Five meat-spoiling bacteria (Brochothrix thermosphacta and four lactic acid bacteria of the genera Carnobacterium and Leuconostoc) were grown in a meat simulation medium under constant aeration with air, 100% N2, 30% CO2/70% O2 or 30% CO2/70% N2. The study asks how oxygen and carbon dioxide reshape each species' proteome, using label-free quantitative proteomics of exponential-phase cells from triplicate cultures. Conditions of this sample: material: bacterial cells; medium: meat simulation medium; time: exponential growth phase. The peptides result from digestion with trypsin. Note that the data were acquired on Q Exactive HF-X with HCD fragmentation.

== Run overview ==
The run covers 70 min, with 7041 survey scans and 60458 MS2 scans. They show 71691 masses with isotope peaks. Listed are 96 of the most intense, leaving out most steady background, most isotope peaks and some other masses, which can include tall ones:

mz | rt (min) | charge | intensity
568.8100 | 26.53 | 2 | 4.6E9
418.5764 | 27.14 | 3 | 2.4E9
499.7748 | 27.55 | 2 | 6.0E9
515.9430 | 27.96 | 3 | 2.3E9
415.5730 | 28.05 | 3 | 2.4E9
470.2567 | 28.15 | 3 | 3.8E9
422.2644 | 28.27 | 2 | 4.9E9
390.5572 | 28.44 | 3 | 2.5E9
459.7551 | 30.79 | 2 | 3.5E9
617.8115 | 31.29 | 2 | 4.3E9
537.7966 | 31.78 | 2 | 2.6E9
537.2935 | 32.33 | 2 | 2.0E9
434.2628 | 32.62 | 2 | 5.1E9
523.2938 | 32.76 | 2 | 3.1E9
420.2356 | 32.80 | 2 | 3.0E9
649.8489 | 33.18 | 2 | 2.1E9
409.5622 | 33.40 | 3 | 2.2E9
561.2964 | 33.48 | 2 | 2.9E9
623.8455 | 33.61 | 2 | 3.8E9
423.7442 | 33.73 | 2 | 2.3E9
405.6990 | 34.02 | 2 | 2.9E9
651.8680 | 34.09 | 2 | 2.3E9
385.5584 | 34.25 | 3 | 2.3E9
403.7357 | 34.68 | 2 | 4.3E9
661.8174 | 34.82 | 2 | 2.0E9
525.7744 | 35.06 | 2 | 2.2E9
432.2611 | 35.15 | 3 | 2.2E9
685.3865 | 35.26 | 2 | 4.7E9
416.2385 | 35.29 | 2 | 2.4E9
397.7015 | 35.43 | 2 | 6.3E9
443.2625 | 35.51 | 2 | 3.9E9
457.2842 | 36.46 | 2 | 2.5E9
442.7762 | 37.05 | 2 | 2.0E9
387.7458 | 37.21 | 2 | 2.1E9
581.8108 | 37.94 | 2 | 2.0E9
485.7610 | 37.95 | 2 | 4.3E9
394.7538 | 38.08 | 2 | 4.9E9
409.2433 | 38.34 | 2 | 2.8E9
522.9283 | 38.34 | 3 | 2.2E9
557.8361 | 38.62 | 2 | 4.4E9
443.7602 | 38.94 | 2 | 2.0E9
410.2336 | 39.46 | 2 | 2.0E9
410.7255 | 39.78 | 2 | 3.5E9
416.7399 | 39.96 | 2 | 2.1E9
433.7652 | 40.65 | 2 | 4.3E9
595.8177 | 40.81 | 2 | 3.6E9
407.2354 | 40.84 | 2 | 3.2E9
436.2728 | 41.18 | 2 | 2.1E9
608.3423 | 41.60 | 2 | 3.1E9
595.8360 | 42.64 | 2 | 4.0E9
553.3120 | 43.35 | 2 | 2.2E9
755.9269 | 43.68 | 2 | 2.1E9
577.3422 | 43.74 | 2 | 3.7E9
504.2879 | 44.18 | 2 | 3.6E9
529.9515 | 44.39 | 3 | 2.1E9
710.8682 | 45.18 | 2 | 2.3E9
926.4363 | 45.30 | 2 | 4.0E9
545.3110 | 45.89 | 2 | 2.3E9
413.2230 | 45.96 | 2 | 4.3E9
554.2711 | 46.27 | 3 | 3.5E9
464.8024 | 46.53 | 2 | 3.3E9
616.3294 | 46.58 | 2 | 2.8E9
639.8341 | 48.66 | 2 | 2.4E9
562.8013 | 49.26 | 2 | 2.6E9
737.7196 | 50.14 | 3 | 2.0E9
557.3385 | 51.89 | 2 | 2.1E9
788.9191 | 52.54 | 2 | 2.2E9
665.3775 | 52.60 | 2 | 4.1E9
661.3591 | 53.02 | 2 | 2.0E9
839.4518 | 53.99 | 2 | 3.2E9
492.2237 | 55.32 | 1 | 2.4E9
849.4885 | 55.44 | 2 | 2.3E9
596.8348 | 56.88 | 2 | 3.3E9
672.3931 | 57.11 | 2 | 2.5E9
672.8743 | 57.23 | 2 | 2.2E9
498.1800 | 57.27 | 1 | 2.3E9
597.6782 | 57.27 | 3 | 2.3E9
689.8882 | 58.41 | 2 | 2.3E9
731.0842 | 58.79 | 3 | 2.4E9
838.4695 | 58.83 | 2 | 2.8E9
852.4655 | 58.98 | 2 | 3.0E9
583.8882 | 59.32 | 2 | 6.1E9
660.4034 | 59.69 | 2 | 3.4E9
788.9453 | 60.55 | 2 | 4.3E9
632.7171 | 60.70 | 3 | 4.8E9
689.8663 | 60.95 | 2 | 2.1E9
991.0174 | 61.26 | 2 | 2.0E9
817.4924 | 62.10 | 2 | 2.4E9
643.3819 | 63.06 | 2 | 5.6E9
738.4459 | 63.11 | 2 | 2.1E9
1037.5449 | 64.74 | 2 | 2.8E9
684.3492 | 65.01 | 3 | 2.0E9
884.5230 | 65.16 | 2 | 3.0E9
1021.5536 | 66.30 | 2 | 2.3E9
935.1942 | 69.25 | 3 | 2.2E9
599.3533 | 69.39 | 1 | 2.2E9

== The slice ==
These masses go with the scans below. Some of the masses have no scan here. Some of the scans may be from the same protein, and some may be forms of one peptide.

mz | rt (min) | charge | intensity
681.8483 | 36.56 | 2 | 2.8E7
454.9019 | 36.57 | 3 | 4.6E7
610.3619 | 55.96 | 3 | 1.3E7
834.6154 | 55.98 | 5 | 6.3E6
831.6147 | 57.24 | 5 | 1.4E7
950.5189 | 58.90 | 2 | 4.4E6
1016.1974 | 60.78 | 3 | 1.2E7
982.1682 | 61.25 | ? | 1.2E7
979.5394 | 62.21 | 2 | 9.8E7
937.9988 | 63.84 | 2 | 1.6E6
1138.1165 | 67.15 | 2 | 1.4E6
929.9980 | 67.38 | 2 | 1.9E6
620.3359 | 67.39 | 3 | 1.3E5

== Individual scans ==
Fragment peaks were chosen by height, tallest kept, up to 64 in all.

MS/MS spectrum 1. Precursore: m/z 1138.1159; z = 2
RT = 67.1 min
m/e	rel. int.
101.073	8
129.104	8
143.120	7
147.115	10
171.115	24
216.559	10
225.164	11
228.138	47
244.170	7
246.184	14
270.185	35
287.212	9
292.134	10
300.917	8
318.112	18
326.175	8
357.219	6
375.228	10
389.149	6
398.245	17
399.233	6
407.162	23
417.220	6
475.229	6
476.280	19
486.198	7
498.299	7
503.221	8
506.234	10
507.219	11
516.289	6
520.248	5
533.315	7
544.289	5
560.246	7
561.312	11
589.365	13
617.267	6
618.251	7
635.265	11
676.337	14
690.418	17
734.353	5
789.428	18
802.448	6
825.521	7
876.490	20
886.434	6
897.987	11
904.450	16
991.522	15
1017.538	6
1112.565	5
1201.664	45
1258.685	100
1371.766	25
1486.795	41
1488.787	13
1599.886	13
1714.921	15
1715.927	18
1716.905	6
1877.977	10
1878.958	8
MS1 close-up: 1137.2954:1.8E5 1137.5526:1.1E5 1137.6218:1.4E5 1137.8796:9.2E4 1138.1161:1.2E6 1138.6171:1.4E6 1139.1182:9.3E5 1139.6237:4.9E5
Fragment ions: y1 +K at 147.115, y2 +V at 246.184, y3 +E at 375.228, y4 +T at 476.280, y5 +L at 589.365, y6 +T at 690.418, y7 +W at 876.490, y8 +D at 991.522, y10 +PI at 1201.664, y11 +G at 1258.685, y12 +L at 1371.766, y13 +D at 1486.795, y14 +I at 1599.886, y15 +D at 1714.921, y16 +Y at 1877.977, b2 +GL at 171.115, b3 +V at 270.185, b4 +Q at 398.245, b5 +Y at 561.312, b6 +D at 676.337, b7 +I at 789.428, b8 +D at 904.450, b9 +L at 1017.538, y1-H2O at 129.104, y3-H2O at 357.219, b5-NH3 at 544.289, b8-H2O at 886.434, a2 at 143.120, a5 at 533.315, VQ internal at 228.138, QY internal at 292.134, PID internal at 326.175, QYD internal at 407.162, VQYD internal at 506.234, YDID internal at 507.219, QYDI internal at 520.248, imm Q at 101.073, y15 13C at 1715.927
Interpretation: GLVQYDIDLGPIDWTLTEVK (99%)

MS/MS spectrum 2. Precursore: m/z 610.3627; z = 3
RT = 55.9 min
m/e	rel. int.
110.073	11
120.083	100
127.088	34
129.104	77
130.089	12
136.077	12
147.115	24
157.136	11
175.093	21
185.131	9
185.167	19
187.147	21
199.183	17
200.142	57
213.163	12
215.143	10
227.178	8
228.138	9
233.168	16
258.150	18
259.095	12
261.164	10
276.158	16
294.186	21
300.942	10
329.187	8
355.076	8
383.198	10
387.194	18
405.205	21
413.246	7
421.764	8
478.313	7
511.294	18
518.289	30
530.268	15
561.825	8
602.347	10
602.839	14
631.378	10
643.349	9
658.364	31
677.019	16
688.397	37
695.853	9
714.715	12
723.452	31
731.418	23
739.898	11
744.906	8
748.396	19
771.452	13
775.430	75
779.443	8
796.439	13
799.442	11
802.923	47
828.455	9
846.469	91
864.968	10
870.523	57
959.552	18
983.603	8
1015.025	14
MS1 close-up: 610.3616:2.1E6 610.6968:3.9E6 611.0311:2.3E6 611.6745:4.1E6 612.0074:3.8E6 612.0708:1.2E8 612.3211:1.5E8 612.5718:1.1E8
Fragment ions: y1 +K at 147.115, y2 +E at 276.158, y3 +E at 405.205, y4 +I at 518.289, y5 +I at 631.378, y6 +G at 688.397, y7 +S at 775.430, y8 +A at 846.469, y9 +I at 959.552, y14++ at 744.906, b2 +VL at 213.163, b7 at 723.452, b8 +F at 870.523, b9 +I at 983.603, y1-H2O at 129.104, y1-NH3 at 130.089, y2-H2O at 258.150, y3-H2O at 387.194, y8-H2O at 828.455, a2 at 185.167, IA-CO internal at 157.136, IA internal at 185.131, II-CO internal at 199.183, II internal at 227.178, LF-CO internal at 233.168, EE internal at 259.095, LF internal at 261.164, IASG internal at 329.187, PN[Deamidated]GL internal at 383.198, GIIE internal at 413.246, PN[Deamidated]GLF internal at 530.268, PN[Deamidated]GLFI internal at 643.349, imm F at 120.083
Interpretation: VLKPN[Deamidated]GLFIASGIIEEK (95%)

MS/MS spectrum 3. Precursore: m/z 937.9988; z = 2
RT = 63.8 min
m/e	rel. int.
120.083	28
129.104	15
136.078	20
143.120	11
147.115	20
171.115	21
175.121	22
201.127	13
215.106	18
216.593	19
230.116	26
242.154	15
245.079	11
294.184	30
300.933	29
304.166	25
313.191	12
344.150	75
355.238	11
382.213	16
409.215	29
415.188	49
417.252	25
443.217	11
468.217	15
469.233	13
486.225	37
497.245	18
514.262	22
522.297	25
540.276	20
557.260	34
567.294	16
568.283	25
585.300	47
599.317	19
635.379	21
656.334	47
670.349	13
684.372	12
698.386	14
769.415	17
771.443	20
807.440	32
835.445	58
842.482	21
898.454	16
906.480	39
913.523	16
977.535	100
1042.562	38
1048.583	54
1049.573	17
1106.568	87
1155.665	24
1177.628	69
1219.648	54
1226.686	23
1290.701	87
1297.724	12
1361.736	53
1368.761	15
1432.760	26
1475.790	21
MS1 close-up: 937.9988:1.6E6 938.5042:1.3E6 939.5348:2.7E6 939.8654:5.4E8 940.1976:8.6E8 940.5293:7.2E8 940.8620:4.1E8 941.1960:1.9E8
Fragment ions: y1 +R at 175.121, y2 +E at 304.166, y3 +I at 417.252, y7 at 835.445, y8 +A at 906.480, y10 +EA at 1106.568, y11 +I at 1219.648, y12 +A at 1290.701, y13 +A at 1361.736, y14 +A at 1432.760, b2 +VD at 215.106, b3 +E at 344.150, b4 +V at 443.217, b5 +A at 514.262, b6 +A at 585.300, b7 +A at 656.334, b8 +I at 769.415, b9 +E at 898.454, y7-CH4SO at 771.443, y8-CH4SO at 842.482, y9-CH4SO at 913.523, y10-CH4SO at 1042.562, y12-CH4SO at 1226.686, y13-CH4SO at 1297.724, y14-CH4SO at 1368.761, VAA internal at 242.154, VAAA internal at 313.191, DEVA internal at 415.188
Interpretation: VDEVAAAIEAAGM[Oxidation]TIIER (99%)

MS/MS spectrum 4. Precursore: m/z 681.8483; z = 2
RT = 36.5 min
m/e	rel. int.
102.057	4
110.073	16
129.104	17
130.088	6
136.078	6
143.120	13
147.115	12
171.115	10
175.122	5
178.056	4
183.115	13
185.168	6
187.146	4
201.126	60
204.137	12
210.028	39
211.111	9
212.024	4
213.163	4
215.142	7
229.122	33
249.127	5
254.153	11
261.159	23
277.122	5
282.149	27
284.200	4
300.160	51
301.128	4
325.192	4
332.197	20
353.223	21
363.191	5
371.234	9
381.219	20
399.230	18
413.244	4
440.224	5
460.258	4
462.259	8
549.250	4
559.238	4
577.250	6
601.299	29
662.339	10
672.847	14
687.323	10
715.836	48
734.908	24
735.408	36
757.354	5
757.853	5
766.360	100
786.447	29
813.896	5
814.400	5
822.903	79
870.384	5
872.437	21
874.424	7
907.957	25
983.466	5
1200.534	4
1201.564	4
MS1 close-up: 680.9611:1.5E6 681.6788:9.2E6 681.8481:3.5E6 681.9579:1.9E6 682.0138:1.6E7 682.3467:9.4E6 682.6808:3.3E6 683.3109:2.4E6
Fragment ions: y1 +K at 147.115, y3 +TD at 363.191, y4 +V at 462.259, y7 +PVQ at 786.447, b2 +EF at 277.122, b4 +YH at 577.250, y1-H2O at 129.104, y1-NH3 at 130.088, b4-H2O at 559.238, a1 at 102.057, a2 at 249.127, a4 at 549.250, precursor-H2O++ at 672.847, imm H at 110.073, imm Y at 136.078
Interpretation: EFYHPVQVTDK (90%)

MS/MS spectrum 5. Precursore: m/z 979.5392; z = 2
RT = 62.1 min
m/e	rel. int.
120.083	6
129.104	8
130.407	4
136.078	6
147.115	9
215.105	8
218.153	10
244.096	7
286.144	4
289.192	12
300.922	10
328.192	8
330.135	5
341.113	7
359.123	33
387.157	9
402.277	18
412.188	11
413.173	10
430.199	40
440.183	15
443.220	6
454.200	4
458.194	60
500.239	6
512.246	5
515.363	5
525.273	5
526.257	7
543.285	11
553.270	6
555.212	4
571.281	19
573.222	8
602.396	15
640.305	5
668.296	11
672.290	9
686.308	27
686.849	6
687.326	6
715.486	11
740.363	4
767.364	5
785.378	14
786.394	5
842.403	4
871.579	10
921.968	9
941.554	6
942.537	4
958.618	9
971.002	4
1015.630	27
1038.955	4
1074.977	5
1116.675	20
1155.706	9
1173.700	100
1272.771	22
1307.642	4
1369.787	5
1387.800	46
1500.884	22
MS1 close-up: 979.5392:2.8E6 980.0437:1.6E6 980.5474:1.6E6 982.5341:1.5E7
Fragment ions: y1 +K at 147.115, y2 +A at 218.153, y3 +A at 289.192, y4 +L at 402.277, y5 +I at 515.363, y6 +S at 602.396, y7 +L at 715.486, y9 +GV at 871.579, y11 +GS at 1015.630, y12 +T at 1116.675, y13 +G at 1173.700, y14 +V at 1272.771, y15 +D at 1387.800, y16 +I at 1500.884, b3 +AGD at 244.096, b4 +D at 359.123, b5 +V at 458.194, b6 +I at 571.281, b7 +D at 686.308, b8 +V at 785.378, b9 +G at 842.403, y1-H2O at 129.104, y15-H2O at 1369.787, b4-H2O at 341.113, b5-H2O at 440.183, b6-H2O at 553.270, b7-H2O at 668.296, b8-H2O at 767.364, a5 at 430.199, a6 at 543.285, DV internal at 215.105, DVI internal at 328.192, DDV internal at 330.135, GDDV internal at 387.157, DDVI internal at 443.220
Interpretation: AGDDVIDVGTGSGVLSILAAK (99%)

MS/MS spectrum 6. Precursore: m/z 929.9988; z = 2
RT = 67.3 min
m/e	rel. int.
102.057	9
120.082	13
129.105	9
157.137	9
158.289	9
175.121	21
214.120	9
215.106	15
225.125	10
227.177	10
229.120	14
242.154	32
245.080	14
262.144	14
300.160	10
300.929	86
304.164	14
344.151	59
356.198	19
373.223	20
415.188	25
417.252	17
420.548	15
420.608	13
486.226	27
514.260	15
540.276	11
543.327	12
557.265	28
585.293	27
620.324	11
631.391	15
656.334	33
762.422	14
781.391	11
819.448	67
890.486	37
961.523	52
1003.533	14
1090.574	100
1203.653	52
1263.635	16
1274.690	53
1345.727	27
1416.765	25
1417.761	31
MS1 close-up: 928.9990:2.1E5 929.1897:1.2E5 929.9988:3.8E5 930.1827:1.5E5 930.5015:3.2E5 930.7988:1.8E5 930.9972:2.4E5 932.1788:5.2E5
Relative to scan 3, the neutral mass is about 16.00 Da lighter. Shared peaks include scan 3's b2, b3, b5, b6, b7, y1, y2 and y3. Moved by the same mass: that scan's y7 to 819.448, y8 to 890.486, y10 to 1090.574, y11 to 1203.653, y12 to 1274.690.
Fragment ions: y1 +R at 175.121, y2 +E at 304.164, y3 +I at 417.252, y5 +TI at 631.391, y6 +M at 762.422, y7 +G at 819.448, y8 +A at 890.486, y9 +A at 961.523, y10 +E at 1090.574, y11 +I at 1203.653, y12 +A at 1274.690, y13 +A at 1345.727, y14 +A at 1416.765, b2 +VD at 215.106, b3 +E at 344.151, b5 +VA at 514.260, b6 +A at 585.293, b7 +A at 656.334, AAA internal at 214.120, II internal at 227.177, EV internal at 229.120, VAA internal at 242.154, DE internal at 245.080, EVA internal at 300.160, DEVA internal at 415.188, imm E at 102.057, y14 13C at 1417.761
Interpretation: VDEVAAAIEAAGMTIIER (99%)

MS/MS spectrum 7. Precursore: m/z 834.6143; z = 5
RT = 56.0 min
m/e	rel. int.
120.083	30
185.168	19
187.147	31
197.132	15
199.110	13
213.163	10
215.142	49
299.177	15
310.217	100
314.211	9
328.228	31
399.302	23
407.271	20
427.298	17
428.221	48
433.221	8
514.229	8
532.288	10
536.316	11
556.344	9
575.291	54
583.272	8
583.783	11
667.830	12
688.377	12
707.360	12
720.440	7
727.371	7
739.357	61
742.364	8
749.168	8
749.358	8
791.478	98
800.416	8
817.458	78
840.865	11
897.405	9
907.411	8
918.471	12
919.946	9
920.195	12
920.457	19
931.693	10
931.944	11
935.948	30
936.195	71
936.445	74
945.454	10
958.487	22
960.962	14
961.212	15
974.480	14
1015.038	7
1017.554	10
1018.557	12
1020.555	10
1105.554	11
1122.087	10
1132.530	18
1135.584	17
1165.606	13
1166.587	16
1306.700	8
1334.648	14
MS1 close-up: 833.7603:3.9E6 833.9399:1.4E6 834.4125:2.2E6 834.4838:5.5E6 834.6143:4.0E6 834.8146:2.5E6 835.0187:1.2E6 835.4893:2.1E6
Fragment ions: y7 at 800.416, y9 +GT at 958.487, y10 +F at 1105.554, y14++ at 739.357, y18++ at 974.480, y26+++ at 945.454, b2 +LT at 215.142, b3 +I at 328.228, b4 +V at 427.298, y14-CH4SO++ at 707.360, b2-H2O at 197.132, b3-H2O at 310.217, a2 at 187.147, a4 at 399.302, TIV internal at 314.211, imm F at 120.083
Interpretation: LTIVPTWEEYTPHSADEHIIELDPGM[Oxidation]AFGTGTHQTTR with an M+2 precursor (70%); else LTIVPTWEEYTPHSADEHIIELDP[Oxidation]GMAFGTGTHQTTR with an M+2 precursor (15%)
Positional isomers that this scan does not fully resolve.

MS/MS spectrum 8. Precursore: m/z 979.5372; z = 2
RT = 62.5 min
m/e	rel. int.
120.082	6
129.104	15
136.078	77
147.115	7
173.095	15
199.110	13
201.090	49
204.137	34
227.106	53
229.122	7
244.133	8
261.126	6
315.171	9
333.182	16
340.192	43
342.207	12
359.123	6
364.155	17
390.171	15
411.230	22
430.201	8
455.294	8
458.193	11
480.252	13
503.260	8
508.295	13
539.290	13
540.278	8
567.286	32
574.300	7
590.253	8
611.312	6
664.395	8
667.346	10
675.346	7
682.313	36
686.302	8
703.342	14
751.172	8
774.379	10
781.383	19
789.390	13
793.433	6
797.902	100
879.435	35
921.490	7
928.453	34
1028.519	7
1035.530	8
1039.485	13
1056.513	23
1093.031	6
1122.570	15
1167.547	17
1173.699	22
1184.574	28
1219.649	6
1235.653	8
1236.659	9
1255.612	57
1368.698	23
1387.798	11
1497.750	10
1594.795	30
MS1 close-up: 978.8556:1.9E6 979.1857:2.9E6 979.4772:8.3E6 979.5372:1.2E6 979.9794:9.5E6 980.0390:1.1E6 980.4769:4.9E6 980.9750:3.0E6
Same precursor as scan 5 and at about the same time. Recurring here: scan 5's b4, b5, b7, y1, y13 and y15.
Fragment ions: y1 +K at 147.115, y13 at 1173.699, y15 +DV at 1387.798, b4 at 359.123, b5 +V at 458.193, b7 +ID at 686.302, y1-H2O at 129.104, a5 at 430.201
Interpretation: AGDDVIDVGTGSGVLSILAAK (90%)
Likely also present: AEYPELAQQFVDSFEGK (2+), giving b2 at 201.090, y2 at 204.137, y3 at 333.182, b3 at 364.155, y4 at 480.252, y5 at 567.286, b5 at 590.253, y6 at 682.313, b6 at 703.342, b7 at 774.379, y7 at 781.383, y8 at 928.453, y9 at 1056.513, y10 at 1184.574, y11 at 1255.612, y12 at 1368.698, y14 at 1594.795

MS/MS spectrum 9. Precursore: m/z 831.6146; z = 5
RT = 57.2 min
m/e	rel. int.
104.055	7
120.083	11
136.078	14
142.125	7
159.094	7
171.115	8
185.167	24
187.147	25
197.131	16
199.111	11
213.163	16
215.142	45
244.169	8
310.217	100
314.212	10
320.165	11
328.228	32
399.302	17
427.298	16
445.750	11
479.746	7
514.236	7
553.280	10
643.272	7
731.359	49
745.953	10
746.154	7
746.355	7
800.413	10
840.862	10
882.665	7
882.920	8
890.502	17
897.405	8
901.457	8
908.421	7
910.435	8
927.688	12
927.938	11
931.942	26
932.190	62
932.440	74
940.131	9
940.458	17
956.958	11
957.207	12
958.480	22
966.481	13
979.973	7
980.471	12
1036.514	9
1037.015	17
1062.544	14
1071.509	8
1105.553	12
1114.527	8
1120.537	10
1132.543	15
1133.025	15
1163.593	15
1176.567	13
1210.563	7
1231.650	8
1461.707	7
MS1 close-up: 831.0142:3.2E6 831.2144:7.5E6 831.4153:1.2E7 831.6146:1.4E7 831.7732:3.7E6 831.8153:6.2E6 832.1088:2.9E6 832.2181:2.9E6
Fragment ions: y7 at 800.413, y8 +T at 901.457, y9 +G at 958.480, y9++ at 479.746, y9+++ at 320.165, y10 +F at 1105.553, y10++ at 553.280, y14 at 1461.707, y14++ at 731.359, y18++ at 966.481, y26+++ at 940.131, b2 +LT at 215.142, b3 +I at 328.228, b4 +V at 427.298, b2-H2O at 197.131, b3-H2O at 310.217, a2 at 187.147, a4 at 399.302, PT-CO internal at 171.115, IV-CO internal at 185.167, PT internal at 199.111, IV internal at 213.163, TIV internal at 314.212, PTWE internal at 514.236, imm M at 104.055, imm F at 120.083, imm Y at 136.078, imm W at 159.094, y26+++ 13C at 940.458
Interpretation: LTIVPTWEEYTPHSADEHIIELDPGMAFGTGTHQTTR with an M+3 precursor (90%)

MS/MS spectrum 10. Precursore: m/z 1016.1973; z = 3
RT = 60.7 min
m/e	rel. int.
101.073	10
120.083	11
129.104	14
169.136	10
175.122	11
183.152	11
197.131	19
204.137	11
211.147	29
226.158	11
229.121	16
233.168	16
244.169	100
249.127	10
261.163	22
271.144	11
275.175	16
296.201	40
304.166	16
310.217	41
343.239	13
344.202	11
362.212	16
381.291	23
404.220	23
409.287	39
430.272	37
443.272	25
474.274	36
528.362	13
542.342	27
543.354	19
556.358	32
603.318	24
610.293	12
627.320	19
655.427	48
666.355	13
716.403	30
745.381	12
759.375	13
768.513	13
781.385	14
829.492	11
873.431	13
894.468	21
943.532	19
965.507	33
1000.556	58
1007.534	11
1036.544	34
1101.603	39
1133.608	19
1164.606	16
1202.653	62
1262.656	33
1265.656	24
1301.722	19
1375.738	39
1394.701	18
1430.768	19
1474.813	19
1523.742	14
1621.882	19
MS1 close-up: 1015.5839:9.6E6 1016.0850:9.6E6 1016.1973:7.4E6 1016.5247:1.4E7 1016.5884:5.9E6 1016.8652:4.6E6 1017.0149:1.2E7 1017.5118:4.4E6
Fragment ions: y1 +R at 175.122, y2 +E at 304.166, y4 +GI at 474.274, y5 +E at 603.318, y6 +L at 716.403, y7 +L at 829.492, y8 +N at 943.532, y9 +G at 1000.556, y10 +T at 1101.603, y11 +T at 1202.653, y12 +V at 1301.722, y13 +E at 1430.768, b3 +AAQ at 271.144, b6 +ENI at 627.320, b14++ at 759.375, b16++ +VE at 873.431, b6-NH3 at 610.293, imm Q at 101.073
Interpretation: AAQENIDYNKVDGVVEVTTGNLLEGIER (99%)
Likely also present: LPVVFVIENNQYAISVPK (2+), giving b2 at 211.147, y2 at 244.169, b3 at 310.217, y3 at 343.239, b4 at 409.287, y4 at 430.272, y5 at 543.354, b5 at 556.358, b6 at 655.427, b7 at 768.513, y10 at 1133.608, y11 at 1262.656, y12 at 1375.738, y13 at 1474.813, y14 at 1621.882

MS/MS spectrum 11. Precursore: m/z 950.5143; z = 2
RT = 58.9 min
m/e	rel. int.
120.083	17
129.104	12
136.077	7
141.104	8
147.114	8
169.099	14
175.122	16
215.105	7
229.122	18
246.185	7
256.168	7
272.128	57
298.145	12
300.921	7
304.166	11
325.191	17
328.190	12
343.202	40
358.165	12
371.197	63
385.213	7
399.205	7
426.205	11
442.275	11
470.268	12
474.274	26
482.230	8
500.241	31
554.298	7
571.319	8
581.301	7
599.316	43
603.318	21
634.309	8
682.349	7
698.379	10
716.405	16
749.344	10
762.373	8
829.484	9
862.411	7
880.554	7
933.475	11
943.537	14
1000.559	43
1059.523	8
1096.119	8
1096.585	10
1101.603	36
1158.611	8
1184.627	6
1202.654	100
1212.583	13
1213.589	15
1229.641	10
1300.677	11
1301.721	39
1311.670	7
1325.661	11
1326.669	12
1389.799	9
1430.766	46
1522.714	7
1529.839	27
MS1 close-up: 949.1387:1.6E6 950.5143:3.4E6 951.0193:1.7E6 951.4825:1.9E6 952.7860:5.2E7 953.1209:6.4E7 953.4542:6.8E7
Against scan 10, this peptide measures about 1146.56 Da lighter. Shared peaks include scan 10's y6, y7, y8, y9, y10, y11, y12 and y13.
Fragment ions: y1 +R at 175.122, y2 +E at 304.166, y4 +GI at 474.274, y5 +E at 603.318, y6 +L at 716.405, y7 +L at 829.484, y8 +N at 943.537, y9 +G at 1000.559, y10 +T at 1101.603, y11 +T at 1202.654, y12 +V at 1301.721, y13 +E at 1430.766, y14 +V at 1529.839, b2 +VD at 215.105, b3 +G at 272.128, b4 +V at 371.197, b5 +V at 470.268, b6 +E at 599.316, b7 +V at 698.379, b12 at 1184.627, b6-H2O at 581.301, a4 at 343.202, a5 at 442.275, a6 at 571.319, VE internal at 229.122, GVV internal at 256.168, VVE internal at 328.190, GVVE internal at 385.213
Interpretation: VDGVVEVTTGNLLEGIER (90%)

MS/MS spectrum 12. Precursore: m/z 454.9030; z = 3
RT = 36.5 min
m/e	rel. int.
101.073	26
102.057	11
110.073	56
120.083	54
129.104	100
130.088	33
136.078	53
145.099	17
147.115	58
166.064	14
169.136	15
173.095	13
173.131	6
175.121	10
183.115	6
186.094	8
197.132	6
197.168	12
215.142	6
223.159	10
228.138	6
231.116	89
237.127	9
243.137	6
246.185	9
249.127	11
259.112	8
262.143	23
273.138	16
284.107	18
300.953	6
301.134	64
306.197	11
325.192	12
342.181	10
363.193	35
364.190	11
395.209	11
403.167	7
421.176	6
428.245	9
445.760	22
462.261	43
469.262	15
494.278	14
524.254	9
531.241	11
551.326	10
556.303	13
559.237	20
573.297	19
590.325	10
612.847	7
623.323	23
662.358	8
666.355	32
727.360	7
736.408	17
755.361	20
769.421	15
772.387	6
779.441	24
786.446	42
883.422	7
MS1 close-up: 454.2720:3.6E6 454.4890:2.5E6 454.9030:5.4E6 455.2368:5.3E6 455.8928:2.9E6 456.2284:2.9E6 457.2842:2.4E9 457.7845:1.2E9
The same neutral mass as scan 4, in a different charge state and at about the same time. Shared peaks include scan 4's y1, y3, y4 and y7.
Fragment ions: y1 +K at 147.115, y2 +D at 262.143, y3 +T at 363.193, y4 +V at 462.261, y5 +Q at 590.325, y7 +PV at 786.446, y1-H2O at 129.104, y1-NH3 at 130.088, y3-H2O++ at 173.095, y5-NH3 at 573.297, y7-NH3 at 769.421, b2-H2O at 259.112, b4-H2O at 559.237, b6-H2O at 755.361, b7-H2O at 883.422, a1 at 102.057, a2 at 249.127, PV-CO internal at 169.136, PV internal at 197.132, VQ internal at 228.138, YH-CO internal at 273.138, YH internal at 301.134, PVQ internal at 325.192, imm Q at 101.073, imm H at 110.073, imm F at 120.083, imm Y at 136.078
Interpretation: EFYHPVQVTDK (99%)

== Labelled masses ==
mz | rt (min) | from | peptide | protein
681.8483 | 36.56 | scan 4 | EFYHPVQVTDK | prmA
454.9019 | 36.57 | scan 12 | EFYHPVQVTDK | prmA
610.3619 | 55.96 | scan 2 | VLKPN[Deamidated]GLFIASGIIEEK | prmA
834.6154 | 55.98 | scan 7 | LTIVPTWEEYTPHSADEHIIELDPGM[Oxidation]AFGTGTHQTTR with an M+2 precursor (site uncertain) | prmA
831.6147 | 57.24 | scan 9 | LTIVPTWEEYTPHSADEHIIELDPGMAFGTGTHQTTR with an M+3 precursor | prmA
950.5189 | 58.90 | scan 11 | VDGVVEVTTGNLLEGIER | prmA
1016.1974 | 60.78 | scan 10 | AAQENIDYNKVDGVVEVTTGNLLEGIER | prmA
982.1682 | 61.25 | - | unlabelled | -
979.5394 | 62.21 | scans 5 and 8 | AGDDVIDVGTGSGVLSILAAK | prmA
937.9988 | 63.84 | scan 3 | VDEVAAAIEAAGM[Oxidation]TIIER | prmA
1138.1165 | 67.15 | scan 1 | GLVQYDIDLGPIDWTLTEVK | prmA
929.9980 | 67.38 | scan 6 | VDEVAAAIEAAGMTIIER | prmA
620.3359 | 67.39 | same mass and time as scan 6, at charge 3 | VDEVAAAIEAAGMTIIER | prmA

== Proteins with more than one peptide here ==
- Scans 1, 2, 3, 4, 5, 6, 7, 8, 9, 10, 11 and 12: 8 peptides of Ribosomal protein L11 methyltransferase (prmA, A0A1D2L8J4). These scans cover residues 87-106, 116-163, 175-195, 213-240 and 264-298 of its 313 residues.